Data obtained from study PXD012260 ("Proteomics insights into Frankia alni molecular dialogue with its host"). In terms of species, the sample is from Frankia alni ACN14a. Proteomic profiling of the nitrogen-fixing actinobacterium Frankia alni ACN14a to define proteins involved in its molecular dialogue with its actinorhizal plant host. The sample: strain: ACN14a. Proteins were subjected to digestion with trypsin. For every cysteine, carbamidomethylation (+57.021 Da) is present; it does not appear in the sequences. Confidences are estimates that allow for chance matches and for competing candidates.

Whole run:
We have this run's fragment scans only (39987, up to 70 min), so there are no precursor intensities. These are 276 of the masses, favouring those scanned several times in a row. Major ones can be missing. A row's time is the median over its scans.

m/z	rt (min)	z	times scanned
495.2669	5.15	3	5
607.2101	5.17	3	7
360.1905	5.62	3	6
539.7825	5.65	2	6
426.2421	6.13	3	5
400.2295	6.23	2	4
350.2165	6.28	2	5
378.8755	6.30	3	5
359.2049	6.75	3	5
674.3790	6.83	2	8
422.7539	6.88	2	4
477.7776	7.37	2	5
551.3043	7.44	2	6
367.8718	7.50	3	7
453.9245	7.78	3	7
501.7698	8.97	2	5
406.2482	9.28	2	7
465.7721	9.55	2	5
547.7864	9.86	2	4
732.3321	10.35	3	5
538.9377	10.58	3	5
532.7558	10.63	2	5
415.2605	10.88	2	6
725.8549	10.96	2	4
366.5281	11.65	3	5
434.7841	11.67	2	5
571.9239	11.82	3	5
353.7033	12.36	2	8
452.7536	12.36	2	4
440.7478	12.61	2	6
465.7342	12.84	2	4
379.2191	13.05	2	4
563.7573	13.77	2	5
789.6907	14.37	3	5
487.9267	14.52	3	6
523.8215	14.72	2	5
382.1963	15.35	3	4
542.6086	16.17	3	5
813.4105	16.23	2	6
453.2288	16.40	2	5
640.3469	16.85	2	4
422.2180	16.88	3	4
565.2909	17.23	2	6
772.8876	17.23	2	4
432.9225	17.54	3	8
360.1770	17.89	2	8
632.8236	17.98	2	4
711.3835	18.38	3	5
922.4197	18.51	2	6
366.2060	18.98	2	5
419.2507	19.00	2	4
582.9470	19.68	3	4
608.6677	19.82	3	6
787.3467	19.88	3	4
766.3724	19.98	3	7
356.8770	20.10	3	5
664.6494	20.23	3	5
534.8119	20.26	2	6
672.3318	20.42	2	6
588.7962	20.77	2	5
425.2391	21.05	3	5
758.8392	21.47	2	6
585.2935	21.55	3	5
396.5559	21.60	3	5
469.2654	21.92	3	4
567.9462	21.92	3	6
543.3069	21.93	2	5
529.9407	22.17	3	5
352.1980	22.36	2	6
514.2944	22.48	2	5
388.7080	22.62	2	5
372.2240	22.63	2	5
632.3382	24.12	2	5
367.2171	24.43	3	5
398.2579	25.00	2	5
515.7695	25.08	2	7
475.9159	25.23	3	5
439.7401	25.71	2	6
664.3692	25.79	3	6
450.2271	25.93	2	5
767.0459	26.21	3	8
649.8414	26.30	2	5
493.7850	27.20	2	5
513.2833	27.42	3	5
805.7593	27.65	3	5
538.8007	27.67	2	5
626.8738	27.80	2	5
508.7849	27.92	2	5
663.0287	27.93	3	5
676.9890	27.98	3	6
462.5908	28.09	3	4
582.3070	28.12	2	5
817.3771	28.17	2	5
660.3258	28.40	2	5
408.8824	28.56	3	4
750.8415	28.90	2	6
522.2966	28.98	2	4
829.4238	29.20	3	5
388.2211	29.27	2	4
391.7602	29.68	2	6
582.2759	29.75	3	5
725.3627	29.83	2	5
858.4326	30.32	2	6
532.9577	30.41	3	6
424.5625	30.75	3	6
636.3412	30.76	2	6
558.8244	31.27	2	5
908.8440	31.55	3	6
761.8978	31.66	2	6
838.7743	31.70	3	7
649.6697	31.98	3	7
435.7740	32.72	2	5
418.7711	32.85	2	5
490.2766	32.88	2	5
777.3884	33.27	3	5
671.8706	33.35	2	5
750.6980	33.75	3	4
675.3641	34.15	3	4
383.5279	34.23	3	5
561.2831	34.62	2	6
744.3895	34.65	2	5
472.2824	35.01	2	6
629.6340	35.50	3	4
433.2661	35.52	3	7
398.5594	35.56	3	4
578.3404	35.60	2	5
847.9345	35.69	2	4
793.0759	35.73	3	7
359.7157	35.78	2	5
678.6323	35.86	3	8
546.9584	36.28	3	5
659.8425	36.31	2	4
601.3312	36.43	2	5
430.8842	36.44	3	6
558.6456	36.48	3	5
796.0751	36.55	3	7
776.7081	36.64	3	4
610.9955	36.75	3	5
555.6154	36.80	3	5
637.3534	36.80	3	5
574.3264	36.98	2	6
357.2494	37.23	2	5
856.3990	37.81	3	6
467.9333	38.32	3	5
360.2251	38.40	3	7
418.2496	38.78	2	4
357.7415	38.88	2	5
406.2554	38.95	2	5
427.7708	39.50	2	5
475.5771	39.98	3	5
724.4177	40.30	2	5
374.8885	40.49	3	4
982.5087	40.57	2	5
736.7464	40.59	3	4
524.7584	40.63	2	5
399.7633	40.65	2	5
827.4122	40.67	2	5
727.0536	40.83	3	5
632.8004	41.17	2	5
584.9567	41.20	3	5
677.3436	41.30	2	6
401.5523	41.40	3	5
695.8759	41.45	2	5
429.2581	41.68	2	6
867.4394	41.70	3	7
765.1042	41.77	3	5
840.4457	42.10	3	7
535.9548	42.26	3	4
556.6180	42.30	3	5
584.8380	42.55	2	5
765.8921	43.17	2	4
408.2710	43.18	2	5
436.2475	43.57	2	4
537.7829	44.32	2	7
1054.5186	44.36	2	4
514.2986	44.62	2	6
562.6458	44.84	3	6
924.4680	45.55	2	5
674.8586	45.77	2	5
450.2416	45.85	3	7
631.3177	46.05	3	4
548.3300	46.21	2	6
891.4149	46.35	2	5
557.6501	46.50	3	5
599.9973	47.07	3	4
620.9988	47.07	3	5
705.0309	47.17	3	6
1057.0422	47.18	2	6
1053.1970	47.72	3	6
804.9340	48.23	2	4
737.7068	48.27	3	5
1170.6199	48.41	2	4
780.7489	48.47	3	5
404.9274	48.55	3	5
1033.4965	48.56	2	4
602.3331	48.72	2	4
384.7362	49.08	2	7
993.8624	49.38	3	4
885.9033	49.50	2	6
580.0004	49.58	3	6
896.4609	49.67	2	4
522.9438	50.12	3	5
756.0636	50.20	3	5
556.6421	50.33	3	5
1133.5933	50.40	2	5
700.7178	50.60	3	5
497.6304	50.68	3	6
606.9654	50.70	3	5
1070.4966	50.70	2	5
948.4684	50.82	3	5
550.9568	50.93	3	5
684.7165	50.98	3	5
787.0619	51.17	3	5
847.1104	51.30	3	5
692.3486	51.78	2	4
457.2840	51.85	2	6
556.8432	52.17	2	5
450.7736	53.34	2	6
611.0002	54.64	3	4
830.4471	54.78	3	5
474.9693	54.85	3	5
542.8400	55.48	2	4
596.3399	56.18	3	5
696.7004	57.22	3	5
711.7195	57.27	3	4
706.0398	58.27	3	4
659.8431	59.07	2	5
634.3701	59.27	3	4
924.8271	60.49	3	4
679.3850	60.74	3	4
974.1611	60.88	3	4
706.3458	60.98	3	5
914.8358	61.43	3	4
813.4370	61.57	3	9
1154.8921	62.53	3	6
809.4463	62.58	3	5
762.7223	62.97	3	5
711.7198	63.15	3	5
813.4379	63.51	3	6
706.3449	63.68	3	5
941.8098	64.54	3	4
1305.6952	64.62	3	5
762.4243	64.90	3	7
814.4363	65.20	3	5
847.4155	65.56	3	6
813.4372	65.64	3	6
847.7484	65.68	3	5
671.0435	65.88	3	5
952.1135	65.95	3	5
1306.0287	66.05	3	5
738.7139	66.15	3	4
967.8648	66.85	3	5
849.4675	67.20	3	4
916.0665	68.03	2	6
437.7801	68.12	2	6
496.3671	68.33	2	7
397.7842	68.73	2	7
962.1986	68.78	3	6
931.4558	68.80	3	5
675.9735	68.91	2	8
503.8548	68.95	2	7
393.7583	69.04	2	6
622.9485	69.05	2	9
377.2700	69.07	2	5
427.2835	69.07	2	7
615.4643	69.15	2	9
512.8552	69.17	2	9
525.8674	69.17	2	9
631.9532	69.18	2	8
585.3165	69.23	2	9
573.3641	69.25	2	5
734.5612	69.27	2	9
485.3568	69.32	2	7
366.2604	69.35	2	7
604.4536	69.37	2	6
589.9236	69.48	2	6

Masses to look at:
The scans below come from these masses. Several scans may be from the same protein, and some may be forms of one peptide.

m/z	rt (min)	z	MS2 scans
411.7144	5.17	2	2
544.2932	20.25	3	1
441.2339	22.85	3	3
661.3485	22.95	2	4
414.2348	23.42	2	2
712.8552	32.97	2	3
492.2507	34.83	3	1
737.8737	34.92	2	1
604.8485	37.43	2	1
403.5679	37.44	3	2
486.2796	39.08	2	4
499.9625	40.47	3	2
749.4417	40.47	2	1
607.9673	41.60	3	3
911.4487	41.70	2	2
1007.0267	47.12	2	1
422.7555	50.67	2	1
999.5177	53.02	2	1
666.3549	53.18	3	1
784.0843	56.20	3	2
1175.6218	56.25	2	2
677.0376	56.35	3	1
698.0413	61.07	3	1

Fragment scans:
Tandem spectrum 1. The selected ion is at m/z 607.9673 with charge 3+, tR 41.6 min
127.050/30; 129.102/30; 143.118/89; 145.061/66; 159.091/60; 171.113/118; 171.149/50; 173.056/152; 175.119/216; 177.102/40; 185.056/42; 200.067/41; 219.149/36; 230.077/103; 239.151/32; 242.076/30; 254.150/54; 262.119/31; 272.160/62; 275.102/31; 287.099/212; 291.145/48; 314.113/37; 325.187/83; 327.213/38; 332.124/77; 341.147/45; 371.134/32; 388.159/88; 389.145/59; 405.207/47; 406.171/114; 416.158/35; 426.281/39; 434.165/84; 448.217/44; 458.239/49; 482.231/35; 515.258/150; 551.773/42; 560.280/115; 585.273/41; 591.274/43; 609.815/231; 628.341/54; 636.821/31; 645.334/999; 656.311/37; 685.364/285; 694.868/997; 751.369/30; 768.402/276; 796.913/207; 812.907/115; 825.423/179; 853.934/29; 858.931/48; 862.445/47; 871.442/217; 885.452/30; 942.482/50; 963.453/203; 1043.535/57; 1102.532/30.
Best candidate: DGGGFVAVRPFQGETER, 0.99
Fragment ions: 645.33 [y11²⁺], 694.87 [y12²⁺], 768.40 [y13²⁺], 609.82 [y10²⁺], 175.12 [y1], 287.10 [b4], 796.91 [y14²⁺], 963.45 [y8], 825.42 [y15²⁺], 173.06 [b2], 171.11 [int VA], 560.28 [y9²⁺], 406.17 [a5], 230.08 [b3], 143.12 [int VA-CO], 434.17 [b5], 145.06 [a2], 405.21 [y3], 591.27 [y5], 551.77 [y9-NH3²⁺], 426.28 [int VAVR], 327.21 [int AVR], 416.16 [b5-H2O], 482.23 [y8²⁺], 636.82 [y11-NH3²⁺], 262.12 [int GGF], 1102.53 [y9-NH3], 853.93 [y16²⁺]

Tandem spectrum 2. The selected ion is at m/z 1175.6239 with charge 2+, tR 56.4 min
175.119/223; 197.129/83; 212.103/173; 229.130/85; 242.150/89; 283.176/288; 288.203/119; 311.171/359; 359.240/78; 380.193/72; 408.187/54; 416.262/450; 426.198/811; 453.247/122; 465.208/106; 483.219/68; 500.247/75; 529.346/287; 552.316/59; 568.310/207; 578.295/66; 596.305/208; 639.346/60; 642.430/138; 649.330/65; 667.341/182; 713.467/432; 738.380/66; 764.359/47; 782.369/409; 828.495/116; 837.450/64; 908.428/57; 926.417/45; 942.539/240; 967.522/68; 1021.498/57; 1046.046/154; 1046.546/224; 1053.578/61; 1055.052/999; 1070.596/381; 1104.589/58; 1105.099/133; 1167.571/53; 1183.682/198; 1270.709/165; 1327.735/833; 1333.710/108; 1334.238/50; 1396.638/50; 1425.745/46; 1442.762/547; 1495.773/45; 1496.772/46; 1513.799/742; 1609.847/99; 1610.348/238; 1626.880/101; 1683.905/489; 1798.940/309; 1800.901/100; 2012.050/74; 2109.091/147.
Best candidate: AAVPGGVDGLADGSIQNDALLGAIR, 0.99
Fragment ions: 1055.05 [y22²⁺], 1327.74 [y13], 426.20 [int PGGVD], 1513.80 [y15], 1442.76 [y14], 1683.91 [y17], 416.26 [y4], 713.47 [y7], 1070.60 [y10], 311.17 [int VPGG], 1798.94 [y18], 529.35 [y5], 942.54 [y9], 1046.55 [y22-NH3²⁺], 175.12 [y1], 1183.68 [y11], 667.34 [b8], 212.10 [int PGG], 1270.71 [y12], 1046.05 [y22-H2O²⁺], 2109.09 [y22], 642.43 [y6], 1105.10 [y23²⁺ iso1], 453.25 [b6], 288.20 [y2], 828.50 [y8], 1626.88 [y16], 1609.85 [y16-NH3], 242.15 [b3], 197.13 [int VP], 359.24 [y3], 2012.05 [y21], 483.22 [int PGGVDG], 649.33 [b8-H2O], 837.45 [b10], 1053.58 [y10-NH3], 639.35 [a8], 552.32 [b7], 1104.59 [y23²⁺], 1167.57 [b14], 1425.75 [y14-NH3], 1496.77 [y15-NH3]

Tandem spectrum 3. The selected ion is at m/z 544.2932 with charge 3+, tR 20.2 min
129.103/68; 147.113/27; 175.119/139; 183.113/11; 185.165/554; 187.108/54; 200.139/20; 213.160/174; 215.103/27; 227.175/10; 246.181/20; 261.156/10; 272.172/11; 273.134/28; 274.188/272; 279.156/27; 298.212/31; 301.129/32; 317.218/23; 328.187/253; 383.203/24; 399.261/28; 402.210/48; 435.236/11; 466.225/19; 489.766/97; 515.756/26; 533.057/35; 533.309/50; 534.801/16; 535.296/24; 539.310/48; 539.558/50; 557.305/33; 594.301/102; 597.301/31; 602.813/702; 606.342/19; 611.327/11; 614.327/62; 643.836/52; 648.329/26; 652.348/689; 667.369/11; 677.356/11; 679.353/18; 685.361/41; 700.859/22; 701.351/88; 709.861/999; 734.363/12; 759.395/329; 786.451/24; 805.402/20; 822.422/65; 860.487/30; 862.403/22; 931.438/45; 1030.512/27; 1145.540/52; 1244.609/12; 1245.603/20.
Best candidate: IVDVPERHAGPGEVR, 0.99
Fragment ions: 709.86 [y13²⁺], 602.81 [y11²⁺], 652.35 [y12²⁺], 185.17 [a2], 759.40 [y14²⁺], 274.19 [y2], 328.19 [b3], 213.16 [b2], 175.12 [y1], 594.30 [y11-NH3²⁺], 489.77 [y9²⁺], 701.35 [y13-NH3²⁺], 822.42 [y8], 614.33 [y6], 187.11 [int VD-CO], 643.84 [y12-NH3²⁺], 685.36 [y7], 557.31 [y5], 597.30 [y6-NH3], 215.10 [int VD], 279.16 [y5²⁺], 383.20 [int PER], 700.86 [y13-H2O²⁺], 805.40 [y8-NH3], 679.35 [b13²⁺], 435.24 [y12³⁺]

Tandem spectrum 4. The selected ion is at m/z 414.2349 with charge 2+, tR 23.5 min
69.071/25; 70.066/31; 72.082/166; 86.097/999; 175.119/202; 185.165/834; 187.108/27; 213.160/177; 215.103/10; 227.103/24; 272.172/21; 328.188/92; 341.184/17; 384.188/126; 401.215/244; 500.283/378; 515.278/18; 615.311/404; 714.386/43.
Relative to scan 3, the neutral mass is about 803.40 Da lighter. Recurring here: scan 3's b2, b3 and y1.
Best candidate: IVDVPER, 0.99
Fragment ions: 86.10 [Imm-L/I], 185.17 [a2], 615.31 [y5], 500.28 [y4], 401.22 [y3], 175.12 [y1], 213.16 [b2], 72.08 [Imm-V], 384.19 [y3-NH3], 328.19 [b3], 714.39 [y6], 70.07 [Imm-P], 187.11 [int VD-CO], 227.10 [int PE], 215.10 [int VD]

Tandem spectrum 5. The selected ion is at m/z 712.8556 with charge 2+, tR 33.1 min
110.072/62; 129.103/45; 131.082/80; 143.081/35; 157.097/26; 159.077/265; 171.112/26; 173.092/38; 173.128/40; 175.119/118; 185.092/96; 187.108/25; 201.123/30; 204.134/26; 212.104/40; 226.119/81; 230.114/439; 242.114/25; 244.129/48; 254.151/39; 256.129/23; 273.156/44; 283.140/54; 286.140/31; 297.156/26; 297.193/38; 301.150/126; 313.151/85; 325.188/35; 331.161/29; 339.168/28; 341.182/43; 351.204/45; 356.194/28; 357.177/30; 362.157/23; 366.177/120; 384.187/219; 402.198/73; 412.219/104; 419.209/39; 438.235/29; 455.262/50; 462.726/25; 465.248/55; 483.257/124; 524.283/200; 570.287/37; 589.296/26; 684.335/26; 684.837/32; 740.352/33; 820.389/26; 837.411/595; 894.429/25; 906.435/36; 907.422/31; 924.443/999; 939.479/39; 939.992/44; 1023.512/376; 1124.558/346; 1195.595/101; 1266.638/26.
Best candidate: SAAATVSPTDTFTR, 0.99
Fragment ions: 924.44 [y8], 837.41 [y7], 230.11 [b3], 1023.51 [y9], 1124.56 [y10], 159.08 [b2], 384.19 [b5-H2O], 524.28 [y4], 301.15 [b4], 483.26 [b6-H2O], 175.12 [y1], 1195.60 [y11], 185.09 [int SP], 226.12 [int AAT-H2O], 131.08 [a2], 402.20 [b5], 283.14 [b4-H2O], 244.13 [int AAT], 273.16 [a4], 212.10 [b3-H2O], 173.13 [int TV-CO], 419.21 [y7²⁺], 173.09 [int AT], 570.29 [b7-H2O], 906.44 [y8-H2O], 143.08 [int AA], 740.35 [y6], 907.42 [y8-NH3], 286.14 [int SPT], 201.12 [int TV], 820.39 [y7-NH3], 157.10 [int SP-CO], 1266.64 [y12], 589.30 [y11-H2O²⁺], 462.73 [y8²⁺], 187.11 [int VS]

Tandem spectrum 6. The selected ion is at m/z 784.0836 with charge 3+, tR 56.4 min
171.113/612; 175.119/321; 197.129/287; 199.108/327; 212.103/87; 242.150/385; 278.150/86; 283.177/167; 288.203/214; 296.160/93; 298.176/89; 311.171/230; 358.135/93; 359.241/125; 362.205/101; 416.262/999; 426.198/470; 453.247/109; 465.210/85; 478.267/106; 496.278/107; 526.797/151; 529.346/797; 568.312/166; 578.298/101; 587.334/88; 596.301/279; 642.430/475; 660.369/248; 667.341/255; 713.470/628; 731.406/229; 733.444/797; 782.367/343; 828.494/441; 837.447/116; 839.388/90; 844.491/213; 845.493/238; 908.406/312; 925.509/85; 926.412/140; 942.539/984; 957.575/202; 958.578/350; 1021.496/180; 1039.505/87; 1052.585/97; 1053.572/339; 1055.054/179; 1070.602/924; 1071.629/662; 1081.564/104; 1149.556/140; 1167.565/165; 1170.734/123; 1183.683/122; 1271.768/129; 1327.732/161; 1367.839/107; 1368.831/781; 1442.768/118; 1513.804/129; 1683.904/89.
Same neutral mass as scan 2, in a different charge state and at about the same time. Recurring here: that scan's y9, y10, y11, y13, y14, y15, y17 and y22²⁺.
Best candidate: AAVPGGVDGLADGSIQNDALLGAIR, 0.99
Fragment ions: 416.26 [y4], 942.54 [y9], 1070.60 [y10], 529.35 [y5], 713.47 [y7], 171.11 [int AV], 642.43 [y6], 426.20 [int PGGVD], 828.49 [y8], 242.15 [b3], 1053.57 [y10-NH3], 175.12 [y1], 197.13 [int VP], 667.34 [b8], 311.17 [int VPGG], 288.20 [y2], 1055.05 [y22²⁺], 1167.57 [b14], 1327.73 [y13], 526.80 [y10-H2O²⁺], 1149.56 [b14-H2O], 1513.80 [y15], 359.24 [y3], 1183.68 [y11], 1442.77 [y14], 837.45 [b10], 453.25 [b6], 1052.59 [y10-H2O], 358.14 [int QND], 1683.90 [y17], 212.10 [int PGG], 925.51 [y9-NH3]

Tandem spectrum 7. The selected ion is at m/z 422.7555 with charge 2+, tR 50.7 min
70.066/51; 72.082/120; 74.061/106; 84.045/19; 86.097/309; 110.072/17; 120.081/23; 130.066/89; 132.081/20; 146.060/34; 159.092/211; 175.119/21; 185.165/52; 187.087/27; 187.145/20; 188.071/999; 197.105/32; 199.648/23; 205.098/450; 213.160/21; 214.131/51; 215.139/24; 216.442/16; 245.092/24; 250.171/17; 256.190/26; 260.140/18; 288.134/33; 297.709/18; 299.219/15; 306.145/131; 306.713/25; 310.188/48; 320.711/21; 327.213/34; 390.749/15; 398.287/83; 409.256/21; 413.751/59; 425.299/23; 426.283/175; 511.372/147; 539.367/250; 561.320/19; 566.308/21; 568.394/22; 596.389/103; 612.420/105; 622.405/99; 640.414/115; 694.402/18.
Best candidate: GRLVLTW, 0.99
Fragment ions: 205.10 [y1], 86.10 [Imm-L/I], 539.37 [b5], 159.09 [Imm-W], 426.28 [b4], 511.37 [a5], 306.15 [y2], 72.08 [Imm-V], 640.41 [b6], 74.06 [Imm-T], 612.42 [a6], 622.41 [b6-H2O], 398.29 [a4], 413.75 [prec-H2O²⁺], 185.17 [int LV-CO], 214.13 [b2], 310.19 [b3-NH3], 327.21 [b3], 288.13 [y2-H2O], 197.11 [b2-NH3], 187.09 [y1-H2O], 215.14 [int LT], 213.16 [int LV], 320.71 [b6²⁺], 409.26 [b4-NH3], 187.15 [int LT-CO], 299.22 [a3]

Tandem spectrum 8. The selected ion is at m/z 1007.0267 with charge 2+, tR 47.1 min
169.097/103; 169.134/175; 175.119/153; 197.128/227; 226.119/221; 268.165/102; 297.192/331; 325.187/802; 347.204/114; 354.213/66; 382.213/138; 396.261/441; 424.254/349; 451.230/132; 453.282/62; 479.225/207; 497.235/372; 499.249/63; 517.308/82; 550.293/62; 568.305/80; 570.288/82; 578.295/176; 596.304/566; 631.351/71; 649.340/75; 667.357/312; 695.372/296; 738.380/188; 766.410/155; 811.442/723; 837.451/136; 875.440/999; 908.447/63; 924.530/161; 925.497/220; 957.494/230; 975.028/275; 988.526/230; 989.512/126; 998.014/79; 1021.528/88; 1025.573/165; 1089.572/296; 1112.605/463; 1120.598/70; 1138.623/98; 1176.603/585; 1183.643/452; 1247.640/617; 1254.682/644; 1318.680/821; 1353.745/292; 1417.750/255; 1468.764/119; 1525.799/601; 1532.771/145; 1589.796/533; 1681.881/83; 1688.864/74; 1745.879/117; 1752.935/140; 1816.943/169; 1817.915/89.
Best candidate: VPAGVGDVAASTLPM[Oxidation]NGLTAR, 0.99
Fragment ions: 875.44 [y8], 1318.68 [y13], 325.19 [b4], 811.44 [y8-CH4SO], 1254.68 [y13-CH4SO], 1247.64 [y12], 1525.80 [y16-CH4SO], 1176.60 [y11], 596.30 [b7], 1589.80 [y16], 1112.61 [y11-CH4SO], 1183.64 [y12-CH4SO], 396.26 [a5], 497.24 [int PAGVGD], 424.25 [b5], 297.19 [a4], 1089.57 [y10], 695.37 [b8], 1353.75 [y14-CH4SO], 975.03 [prec-CH4SO²⁺], 1417.75 [y14], 957.49 [y20²⁺], 988.53 [y9], 197.13 [b2], 226.12 [int PAG], 925.50 [y20-CH4SO²⁺], 578.30 [b7-H2O], 169.13 [a2], 1025.57 [y10-CH4SO], 924.53 [y9-CH4SO], 766.41 [b9], 175.12 [y1], 1532.77 [y15], 1752.94 [y19-CH4SO], 837.45 [b10], 1745.88 [y18], 347.20 [y3], 169.10 [int PA], 268.17 [b3], 1681.88 [y18-CH4SO], 517.31 [y5], 568.31 [a7], 998.01 [prec-H2O²⁺], 1688.86 [y17], 631.35 [y6], 1120.60 [b13-H2O]

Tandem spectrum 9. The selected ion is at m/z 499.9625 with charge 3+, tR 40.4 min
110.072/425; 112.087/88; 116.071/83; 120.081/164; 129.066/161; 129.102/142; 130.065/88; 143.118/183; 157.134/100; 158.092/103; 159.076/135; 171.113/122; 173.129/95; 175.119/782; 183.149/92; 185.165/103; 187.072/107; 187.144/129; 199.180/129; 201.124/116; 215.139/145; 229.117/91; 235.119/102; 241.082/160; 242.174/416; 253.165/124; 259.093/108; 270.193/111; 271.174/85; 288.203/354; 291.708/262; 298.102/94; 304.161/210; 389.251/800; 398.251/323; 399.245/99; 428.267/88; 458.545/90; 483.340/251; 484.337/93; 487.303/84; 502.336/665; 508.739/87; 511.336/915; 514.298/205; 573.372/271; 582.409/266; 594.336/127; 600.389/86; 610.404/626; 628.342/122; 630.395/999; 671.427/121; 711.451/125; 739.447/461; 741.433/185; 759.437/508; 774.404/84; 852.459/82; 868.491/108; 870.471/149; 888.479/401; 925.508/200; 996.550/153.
Best candidate: LRQLVEEGALTLR, 0.99
Fragment ions: 630.40 [y6], 511.34 [b4], 389.25 [y3], 175.12 [y1], 502.34 [y4], 610.40 [b5], 759.44 [y7], 739.45 [b6], 888.48 [y8], 288.20 [y2], 398.25 [b3], 573.37 [y5], 582.41 [a5], 483.34 [a4], 925.51 [b8], 741.43 [y7-H2O], 129.07 [int GA], 241.08 [int EE-H2O], 996.55 [b9], 870.47 [y8-H2O], 215.14 [int LT], 159.08 [int EG-CO], 187.14 [int LT-CO], 711.45 [a6], 253.17 [b2-NH3], 201.12 [int VE-CO], 270.19 [b2], 868.49 [b7], 259.09 [int EE], 187.07 [int EG], 158.09 [y1-NH3], 229.12 [int VE], 112.09 [Imm-R-NH3], 271.17 [y2-NH3]

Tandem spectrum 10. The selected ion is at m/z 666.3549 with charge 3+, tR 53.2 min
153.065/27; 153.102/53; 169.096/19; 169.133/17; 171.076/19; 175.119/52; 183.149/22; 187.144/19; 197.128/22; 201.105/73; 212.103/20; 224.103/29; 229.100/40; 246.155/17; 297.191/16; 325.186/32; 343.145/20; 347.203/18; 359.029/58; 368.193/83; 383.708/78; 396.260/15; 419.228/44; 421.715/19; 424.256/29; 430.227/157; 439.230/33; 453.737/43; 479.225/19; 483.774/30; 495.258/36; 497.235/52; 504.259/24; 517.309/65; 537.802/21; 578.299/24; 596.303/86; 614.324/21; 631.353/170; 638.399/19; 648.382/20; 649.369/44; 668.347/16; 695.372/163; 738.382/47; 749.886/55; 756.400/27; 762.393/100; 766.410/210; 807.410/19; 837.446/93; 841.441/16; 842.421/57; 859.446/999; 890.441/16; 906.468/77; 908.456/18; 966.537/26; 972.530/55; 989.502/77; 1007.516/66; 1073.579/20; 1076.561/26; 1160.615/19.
Relative to scan 8, this peptide measures about 16.00 Da lighter. The peaks in common include that scan's b7, b8, b9, b10, y1, y3, y5 and y6. Moved by the same mass: scan 8's y8 to 859.45, y9 to 972.53, y10 to 1073.58, y11 to 1160.62.
Best candidate: VPAGVGDVAASTLPMNGLTAR, 0.99
Fragment ions: 859.45 [y8], 766.41 [b9], 631.35 [y6], 695.37 [b8], 430.23 [y8²⁺], 762.39 [y7], 837.45 [b10], 596.30 [b7], 906.47 [b11-H2O], 201.11 [int PM-CO], 1007.52 [b12-H2O], 517.31 [y5], 842.42 [y8-NH3], 972.53 [y9], 749.89 [y15-H2O²⁺], 497.24 [int PAGVGD], 175.12 [y1], 229.10 [int PM], 325.19 [b4], 424.26 [b5], 578.30 [b7-H2O], 197.13 [b2], 614.32 [y6-NH3], 1073.58 [y10], 343.15 [int PMN], 169.10 [int PA], 421.72 [y8-NH3²⁺], 1160.62 [y11], 347.20 [y3], 169.13 [a2], 246.16 [y2], 297.19 [a4], 841.44 [y8-H2O], 396.26 [a5]

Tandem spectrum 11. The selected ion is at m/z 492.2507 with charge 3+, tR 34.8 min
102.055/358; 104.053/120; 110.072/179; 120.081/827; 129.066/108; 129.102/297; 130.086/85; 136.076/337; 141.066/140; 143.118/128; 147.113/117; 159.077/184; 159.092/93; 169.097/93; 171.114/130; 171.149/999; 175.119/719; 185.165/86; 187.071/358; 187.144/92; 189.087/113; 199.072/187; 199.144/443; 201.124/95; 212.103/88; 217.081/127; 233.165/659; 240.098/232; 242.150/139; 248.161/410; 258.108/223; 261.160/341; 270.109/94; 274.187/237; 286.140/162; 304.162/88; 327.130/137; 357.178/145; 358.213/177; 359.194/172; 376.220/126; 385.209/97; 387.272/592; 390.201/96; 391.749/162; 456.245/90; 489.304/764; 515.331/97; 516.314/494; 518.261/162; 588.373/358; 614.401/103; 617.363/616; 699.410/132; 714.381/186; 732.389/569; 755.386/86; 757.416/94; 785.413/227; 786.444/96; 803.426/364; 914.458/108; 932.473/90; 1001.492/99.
Best candidate: VVADASEADTELVR, 0.99
Fragment ions: 171.15 [a2], 175.12 [y1], 617.36 [y5], 387.27 [y3], 732.39 [y6], 516.31 [y4], 199.14 [b2], 803.43 [y7], 102.06 [Imm-E], 274.19 [y2], 785.41 [y7-H2O], 258.11 [int ADA], 714.38 [y6-H2O], 286.14 [int VAD], 357.18 [int VADA], 914.46 [y8-H2O], 1001.49 [y9-H2O], 385.21 [b4], 932.47 [y8], 456.25 [b5]

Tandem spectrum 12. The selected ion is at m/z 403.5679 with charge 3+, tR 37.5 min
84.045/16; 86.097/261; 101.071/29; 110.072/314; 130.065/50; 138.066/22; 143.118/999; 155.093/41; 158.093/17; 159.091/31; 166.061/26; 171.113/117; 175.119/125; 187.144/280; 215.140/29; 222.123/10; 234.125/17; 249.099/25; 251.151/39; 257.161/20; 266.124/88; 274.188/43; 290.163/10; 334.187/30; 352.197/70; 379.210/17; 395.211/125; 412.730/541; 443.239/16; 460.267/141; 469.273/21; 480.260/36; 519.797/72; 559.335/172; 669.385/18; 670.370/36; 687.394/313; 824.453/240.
Best candidate: GITIHQVWVR, 0.99
Fragment ions: 143.12 [a2], 412.73 [y6²⁺], 110.07 [Imm-H], 687.39 [y5], 187.14 [int IT-CO], 86.10 [Imm-L/I], 824.45 [y6], 559.34 [y4], 460.27 [y3], 175.12 [y1], 171.11 [b2], 266.12 [int HQ], 519.80 [y8²⁺], 352.20 [int TIH], 274.19 [y2], 251.15 [int IH], 670.37 [y5-NH3], 480.26 [int TIHQ], 159.09 [Imm-W], 334.19 [int TIH-H2O], 101.07 [Imm-Q], 215.14 [int IT], 469.27 [y7²⁺], 257.16 [y2-NH3], 158.09 [y1-NH3], 379.21 [int IHQ], 84.05 [Imm-Q-NH3], 443.24 [y3-NH3], 222.12 [y3-NH3²⁺]

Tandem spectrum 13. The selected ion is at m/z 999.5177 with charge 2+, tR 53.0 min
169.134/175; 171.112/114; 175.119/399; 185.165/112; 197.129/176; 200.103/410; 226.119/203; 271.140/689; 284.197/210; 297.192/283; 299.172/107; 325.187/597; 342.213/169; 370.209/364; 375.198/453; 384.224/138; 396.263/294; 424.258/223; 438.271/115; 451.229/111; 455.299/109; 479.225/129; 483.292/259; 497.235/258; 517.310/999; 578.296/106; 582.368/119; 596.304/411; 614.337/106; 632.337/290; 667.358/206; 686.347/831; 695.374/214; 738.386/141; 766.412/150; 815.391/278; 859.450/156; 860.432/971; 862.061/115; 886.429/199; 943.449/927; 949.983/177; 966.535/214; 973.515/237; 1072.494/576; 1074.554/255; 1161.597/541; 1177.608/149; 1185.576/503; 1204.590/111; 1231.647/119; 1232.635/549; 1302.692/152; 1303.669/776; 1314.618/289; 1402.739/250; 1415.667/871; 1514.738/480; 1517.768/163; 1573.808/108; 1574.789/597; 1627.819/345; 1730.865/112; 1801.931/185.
Relative to scan 10, the neutral mass is about 0.98 Da heavier. Recurring here: scan 10's b2, b4, b5, b7, b8, b9, y1 and y5. Shifted by that mass: scan 10's y6 to 632.34, y8 to 860.43, y9 to 973.52, y10 to 1074.55, y11 to 1161.60.
Best candidate: VPAGVGDVAASTLPMN[Deamidated]GLTAR, 0.99
Fragment ions: 517.31 [y5], 860.43 [y8], 1303.67 [y13], 325.19 [b4], 1574.79 [y16], 1232.64 [y12], 1161.60 [y11], 596.30 [b7], 175.12 [y1], 396.26 [a5], 632.34 [y6], 297.19 [a4], 497.24 [int PAGVGD], 1074.55 [y10], 1402.74 [y14], 973.52 [y9], 424.26 [b5], 695.37 [b8], 226.12 [int PAG], 949.98 [y20²⁺], 197.13 [b2], 169.13 [a2], 1517.77 [y15], 766.41 [b9], 171.11 [int VA], 1730.87 [y18], 578.30 [b7-H2O]

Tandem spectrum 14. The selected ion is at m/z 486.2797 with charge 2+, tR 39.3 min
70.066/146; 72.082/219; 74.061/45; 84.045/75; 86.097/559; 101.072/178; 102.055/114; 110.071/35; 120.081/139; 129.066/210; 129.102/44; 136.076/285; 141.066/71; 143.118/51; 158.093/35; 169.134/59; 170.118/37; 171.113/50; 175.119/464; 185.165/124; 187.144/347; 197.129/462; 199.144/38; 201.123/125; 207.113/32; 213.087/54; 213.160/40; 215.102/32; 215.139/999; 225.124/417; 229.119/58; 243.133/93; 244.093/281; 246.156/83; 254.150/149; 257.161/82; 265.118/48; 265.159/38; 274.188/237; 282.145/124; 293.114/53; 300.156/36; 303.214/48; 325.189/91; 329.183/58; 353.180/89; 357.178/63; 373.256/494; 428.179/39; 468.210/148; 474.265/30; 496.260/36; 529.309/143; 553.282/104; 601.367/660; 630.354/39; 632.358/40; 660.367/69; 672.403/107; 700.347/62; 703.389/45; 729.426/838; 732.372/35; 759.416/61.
Best candidate: ELGADIVVR, 0.99
Fragment ions: 215.14 [a2], 729.43 [y7], 601.37 [y5], 86.10 [Imm-L/I], 373.26 [y3], 175.12 [y1], 225.12 [b2-H2O], 244.09 [int GAD], 274.19 [y2], 72.08 [Imm-V], 129.07 [int GA], 101.07 [int GA-CO], 468.21 [b5-H2O], 201.12 [int DI-CO], 185.17 [int IV-CO], 282.15 [b3-H2O], 102.06 [a1], 672.40 [y6], 243.13 [b2], 353.18 [b4-H2O], 257.16 [y2-NH3], 84.05 [Imm-E-H2O], 357.18 [int LGAD], 229.12 [int DI], 143.12 [int LG-CO], 171.11 [int LG], 213.16 [int IV], 199.14 [int VV], 300.16 [b3], 158.09 [y1-NH3]

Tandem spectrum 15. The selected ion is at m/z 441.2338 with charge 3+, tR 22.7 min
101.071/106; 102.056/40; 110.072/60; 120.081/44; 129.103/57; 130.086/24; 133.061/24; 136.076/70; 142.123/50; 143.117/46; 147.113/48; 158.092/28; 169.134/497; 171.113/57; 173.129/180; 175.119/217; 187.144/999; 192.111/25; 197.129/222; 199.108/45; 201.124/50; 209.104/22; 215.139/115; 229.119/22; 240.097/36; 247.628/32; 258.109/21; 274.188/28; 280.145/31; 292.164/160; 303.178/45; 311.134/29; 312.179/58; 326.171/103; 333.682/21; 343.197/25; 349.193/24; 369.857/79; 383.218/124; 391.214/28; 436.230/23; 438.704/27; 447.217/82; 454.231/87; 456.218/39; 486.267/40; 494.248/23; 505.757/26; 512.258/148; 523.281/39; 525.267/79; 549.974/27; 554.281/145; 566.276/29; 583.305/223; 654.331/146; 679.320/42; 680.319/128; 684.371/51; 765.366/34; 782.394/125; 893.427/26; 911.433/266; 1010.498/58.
Best candidate: TIPVEQAAEAHR, 0.99
Fragment ions: 187.14 [a2], 911.43 [y8], 197.13 [b2-H2O], 175.12 [y1], 512.26 [y4], 654.33 [y6], 554.28 [y10²⁺], 782.39 [y7], 383.22 [y3], 215.14 [b2], 101.07 [Imm-Q], 326.17 [int PVE], 454.23 [int PVEQ], 447.22 [y8-H2O²⁺], 369.86 [y10³⁺], 525.27 [int PVEQA], 110.07 [Imm-H], 312.18 [y2], 201.12 [int VE-CO], 102.06 [Imm-E], 456.22 [y8²⁺], 240.10 [int EQ-H2O], 765.37 [y7-NH3], 247.63 [y4-H2O²⁺], 566.28 [y5-NH3], 158.09 [y1-NH3], 893.43 [y8-H2O], 505.76 [y9²⁺], 192.11 [y3²⁺], 494.25 [y4-H2O], 229.12 [int VE], 209.10 [int AH], 258.11 [int EQ]

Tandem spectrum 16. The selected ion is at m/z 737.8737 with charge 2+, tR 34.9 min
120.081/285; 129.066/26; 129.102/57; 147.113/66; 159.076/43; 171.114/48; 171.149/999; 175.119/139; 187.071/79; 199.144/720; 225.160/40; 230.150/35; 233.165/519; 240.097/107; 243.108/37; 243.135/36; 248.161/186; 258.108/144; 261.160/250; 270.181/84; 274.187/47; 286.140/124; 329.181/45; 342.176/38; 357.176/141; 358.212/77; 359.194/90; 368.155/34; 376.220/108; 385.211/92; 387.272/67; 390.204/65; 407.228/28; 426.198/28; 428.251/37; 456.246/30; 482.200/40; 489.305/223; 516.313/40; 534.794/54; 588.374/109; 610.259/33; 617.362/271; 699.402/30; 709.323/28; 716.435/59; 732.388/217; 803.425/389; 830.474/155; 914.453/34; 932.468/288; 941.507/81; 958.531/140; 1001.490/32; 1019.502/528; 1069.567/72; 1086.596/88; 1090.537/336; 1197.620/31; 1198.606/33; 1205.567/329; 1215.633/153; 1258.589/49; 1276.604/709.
Same neutral mass as scan 11, at another charge and at about the same time. Recurring here: scan 11's y1, y2, y3, y4, y5, y6, y7 and y8.
Best candidate: VVADASEADTELVR, 0.99
Fragment ions: 171.15 [a2], 199.14 [b2], 1276.60 [y12], 1019.50 [y9], 803.43 [y7], 1090.54 [y10], 1205.57 [y11], 932.47 [y8], 617.36 [y5], 732.39 [y6], 258.11 [int ADA], 357.18 [int VADA], 175.12 [y1], 286.14 [int VAD], 385.21 [b4], 270.18 [b3], 187.07 [int AD], 387.27 [y3], 1258.59 [y12-H2O], 171.11 [int VA], 274.19 [y2], 159.08 [int AS], 516.31 [y4], 428.25 [a5], 243.14 [int EL], 914.45 [y8-H2O], 1001.49 [y9-H2O], 456.25 [b5]
Probably co-isolated: FLEQQNQVLQTK/2 at m/z 738.40, with 147.11 [y1], 248.16 [y2], 261.16 [b2], 376.22 [y3], 390.20 [b3], 489.31 [y4], 588.37 [y5], 716.44 [y6], 830.47 [y7], 958.53 [y8], 1086.60 [y9], 1215.63 [y10]

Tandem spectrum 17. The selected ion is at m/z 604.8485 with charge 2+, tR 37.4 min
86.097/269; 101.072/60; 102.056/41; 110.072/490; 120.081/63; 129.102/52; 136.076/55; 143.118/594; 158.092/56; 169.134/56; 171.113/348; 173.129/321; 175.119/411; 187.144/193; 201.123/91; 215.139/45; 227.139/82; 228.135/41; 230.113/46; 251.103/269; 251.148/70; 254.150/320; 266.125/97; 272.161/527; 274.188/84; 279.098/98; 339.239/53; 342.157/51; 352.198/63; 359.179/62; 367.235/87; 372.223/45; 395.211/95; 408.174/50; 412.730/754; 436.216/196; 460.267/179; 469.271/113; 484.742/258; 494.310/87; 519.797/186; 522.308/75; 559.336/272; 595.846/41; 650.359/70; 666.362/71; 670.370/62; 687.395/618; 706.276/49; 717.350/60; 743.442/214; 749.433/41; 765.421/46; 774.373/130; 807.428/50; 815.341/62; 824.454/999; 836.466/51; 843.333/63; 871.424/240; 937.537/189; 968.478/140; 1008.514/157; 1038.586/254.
The same neutral mass as scan 12, at another charge and at about the same time. The peaks in common include that scan's y2, y3, y4, y5, y6, y6²⁺, y7²⁺ and y8²⁺.
Best candidate: GITIHQVWVR, 0.99
Fragment ions: 824.45 [y6], 412.73 [y6²⁺], 687.40 [y5], 143.12 [a2], 272.16 [b3], 110.07 [Imm-H], 175.12 [y1], 171.11 [b2], 254.15 [b3-H2O], 559.34 [y4], 86.10 [Imm-L/I], 1038.59 [y8], 187.14 [int IT-CO], 937.54 [y7], 519.80 [y8²⁺], 460.27 [y3], 469.27 [y7²⁺], 266.13 [int HQ], 494.31 [a5], 367.24 [b4-H2O], 274.19 [y2], 522.31 [b5], 650.36 [b6], 251.15 [int IH], 352.20 [int TIH], 670.37 [y5-NH3], 101.07 [Imm-Q], 158.09 [y1-NH3], 807.43 [y6-NH3], 215.14 [int IT], 228.14 [int QV], 749.43 [b7], 595.85 [prec-H2O²⁺]
Probably co-isolated: TVGDAVSYIQR/2 at m/z 604.82, with 201.12 [b2], 666.36 [y5], 765.42 [y6], 836.47 [y7], 1008.51 [y9]

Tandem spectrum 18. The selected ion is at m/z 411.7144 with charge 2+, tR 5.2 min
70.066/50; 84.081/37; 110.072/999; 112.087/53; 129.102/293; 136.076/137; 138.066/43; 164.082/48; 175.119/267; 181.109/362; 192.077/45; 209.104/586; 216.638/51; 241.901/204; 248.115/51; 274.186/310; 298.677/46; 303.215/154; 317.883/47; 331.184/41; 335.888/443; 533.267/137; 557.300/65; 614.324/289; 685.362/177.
Against scan 3, this peptide measures about 808.44 Da lighter. Recurring here: scan 3's y1, y2, y5, y6 and y7.
Best candidate: HAGPGEVR, 0.99
Fragment ions: 110.07 [Imm-H], 209.10 [b2], 181.11 [a2], 274.19 [y2], 614.32 [y6], 175.12 [y1], 685.36 [y7], 557.30 [y5], 112.09 [Imm-R-NH3], 248.12 [b3-H2O], 70.07 [Imm-P]

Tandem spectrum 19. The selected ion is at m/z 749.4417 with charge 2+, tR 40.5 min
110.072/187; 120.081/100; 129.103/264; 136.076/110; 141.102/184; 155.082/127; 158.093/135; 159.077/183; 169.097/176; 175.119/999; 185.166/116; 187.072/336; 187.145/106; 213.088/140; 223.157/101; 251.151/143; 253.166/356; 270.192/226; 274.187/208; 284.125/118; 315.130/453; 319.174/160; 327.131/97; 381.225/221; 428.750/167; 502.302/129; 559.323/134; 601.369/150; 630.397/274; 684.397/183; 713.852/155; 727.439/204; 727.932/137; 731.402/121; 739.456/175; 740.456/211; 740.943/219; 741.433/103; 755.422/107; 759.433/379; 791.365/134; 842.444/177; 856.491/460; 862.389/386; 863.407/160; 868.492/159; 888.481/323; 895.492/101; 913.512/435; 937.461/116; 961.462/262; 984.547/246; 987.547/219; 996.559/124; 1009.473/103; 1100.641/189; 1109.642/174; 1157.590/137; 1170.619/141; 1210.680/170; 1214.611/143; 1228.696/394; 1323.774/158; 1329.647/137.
The same neutral mass as scan 9, in a different charge state and at about the same time. Recurring here: scan 9's b2, b6, b7, b9, y1, y6, y7 and y8.
Best candidate: LRQLVEEGALTLR, 0.99
Fragment ions: 175.12 [y1], 1228.70 [y11], 759.43 [y7], 253.17 [b2-NH3], 888.48 [y8], 630.40 [y6], 270.19 [b2], 381.23 [b3-NH3], 987.55 [y9], 1100.64 [y10], 684.40 [y12-NH3²⁺], 739.46 [b6], 1109.64 [b10], 1210.68 [b11], 868.49 [b7], 1323.77 [b12], 158.09 [y1-NH3], 996.56 [b9], 741.43 [y7-H2O]

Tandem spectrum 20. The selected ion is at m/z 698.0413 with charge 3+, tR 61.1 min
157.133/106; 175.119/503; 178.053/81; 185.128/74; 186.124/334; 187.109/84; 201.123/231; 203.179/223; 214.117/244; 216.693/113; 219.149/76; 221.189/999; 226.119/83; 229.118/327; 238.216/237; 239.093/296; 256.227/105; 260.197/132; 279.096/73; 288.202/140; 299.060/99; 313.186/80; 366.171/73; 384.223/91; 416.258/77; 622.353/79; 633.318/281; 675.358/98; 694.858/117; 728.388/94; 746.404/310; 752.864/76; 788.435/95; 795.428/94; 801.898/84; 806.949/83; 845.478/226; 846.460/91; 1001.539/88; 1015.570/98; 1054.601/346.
Best candidate: no reliable match

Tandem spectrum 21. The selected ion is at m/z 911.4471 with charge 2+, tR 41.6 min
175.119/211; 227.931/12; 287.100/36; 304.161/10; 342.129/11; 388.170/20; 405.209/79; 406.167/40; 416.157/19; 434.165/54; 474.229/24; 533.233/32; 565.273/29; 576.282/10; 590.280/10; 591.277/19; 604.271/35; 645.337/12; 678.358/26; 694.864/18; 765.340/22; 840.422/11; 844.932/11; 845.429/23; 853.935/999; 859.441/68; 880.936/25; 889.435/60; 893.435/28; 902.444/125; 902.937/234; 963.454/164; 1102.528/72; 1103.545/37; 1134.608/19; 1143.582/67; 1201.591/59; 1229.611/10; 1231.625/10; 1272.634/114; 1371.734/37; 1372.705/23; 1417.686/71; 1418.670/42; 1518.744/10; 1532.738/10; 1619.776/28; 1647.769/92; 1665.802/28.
The same neutral mass as scan 1, in a different charge state and at about the same time. Shared peaks include that scan's b5, y1, y3, y5, y8, y11²⁺, y12²⁺ and y16²⁺.
Best candidate: DGGGFVAVRPFQGETER, 0.99
Fragment ions: 853.94 [y16²⁺], 902.94 [prec-NH3²⁺], 175.12 [y1], 963.45 [y8], 902.44 [prec-H2O²⁺], 1272.63 [y11-NH3], 1647.77 [b16], 405.21 [y3], 1102.53 [y9-NH3], 1417.69 [b14], 859.44 [b9], 1201.59 [y10-NH3], 434.17 [b5], 1103.55 [b11], 287.10 [b4], 604.27 [b7], 533.23 [b6], 1619.78 [a16], 845.43 [y16-NH3²⁺], 591.28 [y5], 416.16 [b5-H2O], 694.86 [y12²⁺], 645.34 [y11²⁺], 844.93 [y16-H2O²⁺], 1231.63 [b12], 1518.74 [b15], 304.16 [y2]

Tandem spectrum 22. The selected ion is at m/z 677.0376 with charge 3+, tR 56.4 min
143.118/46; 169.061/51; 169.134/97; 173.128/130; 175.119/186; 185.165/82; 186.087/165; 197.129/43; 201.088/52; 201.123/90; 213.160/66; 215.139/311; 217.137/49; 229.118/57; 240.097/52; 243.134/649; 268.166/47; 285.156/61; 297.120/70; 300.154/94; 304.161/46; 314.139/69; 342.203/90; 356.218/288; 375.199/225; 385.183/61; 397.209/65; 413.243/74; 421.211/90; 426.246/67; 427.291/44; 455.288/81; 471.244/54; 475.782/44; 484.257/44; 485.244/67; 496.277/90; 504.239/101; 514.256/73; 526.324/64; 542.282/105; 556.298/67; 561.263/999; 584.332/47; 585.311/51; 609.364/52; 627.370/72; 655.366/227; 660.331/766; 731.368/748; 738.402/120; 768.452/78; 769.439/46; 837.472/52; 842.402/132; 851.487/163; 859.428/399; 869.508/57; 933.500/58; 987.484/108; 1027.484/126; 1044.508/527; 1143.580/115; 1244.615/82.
Best candidate: no reliable match

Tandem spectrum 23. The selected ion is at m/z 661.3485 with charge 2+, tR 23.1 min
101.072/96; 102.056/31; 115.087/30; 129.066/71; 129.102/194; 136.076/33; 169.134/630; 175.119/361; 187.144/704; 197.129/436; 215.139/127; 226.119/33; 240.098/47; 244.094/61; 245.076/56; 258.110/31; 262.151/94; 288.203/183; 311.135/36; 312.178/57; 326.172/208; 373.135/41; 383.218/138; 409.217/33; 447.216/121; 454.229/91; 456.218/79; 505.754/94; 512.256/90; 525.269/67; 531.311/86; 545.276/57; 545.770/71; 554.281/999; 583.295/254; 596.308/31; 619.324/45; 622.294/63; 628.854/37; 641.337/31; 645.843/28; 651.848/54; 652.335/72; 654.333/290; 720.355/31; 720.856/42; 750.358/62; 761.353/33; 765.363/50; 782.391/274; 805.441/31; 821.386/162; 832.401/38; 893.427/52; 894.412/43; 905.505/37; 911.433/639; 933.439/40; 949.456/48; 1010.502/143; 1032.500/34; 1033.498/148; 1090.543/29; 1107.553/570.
The same neutral mass as scan 15, at another charge and at about the same time. Recurring here: that scan's y3, y4, y6, y7, y8, y8²⁺, y9²⁺ and y10²⁺.
Best candidate: TIPVEQAAEAHR, 0.99
Fragment ions: 554.28 [y10²⁺], 187.14 [a2], 911.43 [y8], 1107.55 [y10], 197.13 [b2-H2O], 175.12 [y1], 654.33 [y6], 782.39 [y7], 583.30 [y5], 326.17 [int PVE], 383.22 [y3], 215.14 [b2], 447.22 [y8-H2O²⁺], 101.07 [Imm-Q], 505.75 [y9²⁺], 454.23 [int PVEQ], 512.26 [y4], 456.22 [y8²⁺], 652.34 [prec-H2O²⁺], 545.77 [y10-NH3²⁺], 525.27 [int PVEQA], 545.28 [y10-H2O²⁺], 312.18 [y2], 893.43 [y8-H2O], 765.36 [y7-NH3], 240.10 [int EQ-H2O], 894.41 [y8-NH3], 596.31 [int PVEQAA], 102.06 [Imm-E], 258.11 [int EQ]

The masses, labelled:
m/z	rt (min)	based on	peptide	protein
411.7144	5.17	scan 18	HAGPGEVR	Zinc-binding oxidoreductase (Q0RQ40)
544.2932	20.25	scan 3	IVDVPERHAGPGEVR	Zinc-binding oxidoreductase (Q0RQ40)
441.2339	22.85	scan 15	TIPVEQAAEAHR	Zinc-binding oxidoreductase (Q0RQ40)
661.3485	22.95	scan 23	TIPVEQAAEAHR	Zinc-binding oxidoreductase (Q0RQ40)
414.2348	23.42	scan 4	IVDVPER	Zinc-binding oxidoreductase (Q0RQ40)
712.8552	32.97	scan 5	SAAATVSPTDTFTR	Zinc-binding oxidoreductase (Q0RQ40)
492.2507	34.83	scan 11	VVADASEADTELVR	Zinc-binding oxidoreductase (Q0RQ40)
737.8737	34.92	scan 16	VVADASEADTELVR	Zinc-binding oxidoreductase (Q0RQ40)
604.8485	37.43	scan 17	GITIHQVWVR	Zinc-binding oxidoreductase (Q0RQ40)
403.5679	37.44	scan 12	GITIHQVWVR	Zinc-binding oxidoreductase (Q0RQ40)
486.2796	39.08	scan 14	ELGADIVVR	Zinc-binding oxidoreductase (Q0RQ40)
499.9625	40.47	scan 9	LRQLVEEGALTLR	Zinc-binding oxidoreductase (Q0RQ40)
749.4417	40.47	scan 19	LRQLVEEGALTLR	Zinc-binding oxidoreductase (Q0RQ40)
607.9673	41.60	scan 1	DGGGFVAVRPFQGETER	Zinc-binding oxidoreductase (Q0RQ40)
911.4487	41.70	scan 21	DGGGFVAVRPFQGETER	Zinc-binding oxidoreductase (Q0RQ40)
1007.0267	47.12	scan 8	VPAGVGDVAASTLPM[Oxidation]NGLTAR	Zinc-binding oxidoreductase (Q0RQ40)
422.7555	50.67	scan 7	GRLVLTW	Zinc-binding oxidoreductase (Q0RQ40)
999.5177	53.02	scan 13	VPAGVGDVAASTLPMN[Deamidated]GLTAR	Zinc-binding oxidoreductase (Q0RQ40)
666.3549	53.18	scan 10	VPAGVGDVAASTLPMNGLTAR	Zinc-binding oxidoreductase (Q0RQ40)
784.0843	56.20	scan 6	AAVPGGVDGLADGSIQNDALLGAIR	Zinc-binding oxidoreductase (Q0RQ40)
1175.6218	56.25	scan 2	AAVPGGVDGLADGSIQNDALLGAIR	Zinc-binding oxidoreductase (Q0RQ40)
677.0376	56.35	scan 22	unlabelled	-
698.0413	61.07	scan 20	unlabelled	-

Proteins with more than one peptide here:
- Scans 1, 2, 3, 4, 5, 6, 7, 8, 9, 10, 11, 12, 13, 14, 15, 16, 17, 18, 19, 21 and 23: 13 peptides of Zinc-binding oxidoreductase (FRAAL1683, Q0RQ40). These scans cover residues 14-28, 31-44, 113-133, 171-193, 204-255, 267-279, 283-294 and 303-309 of its 309 residues.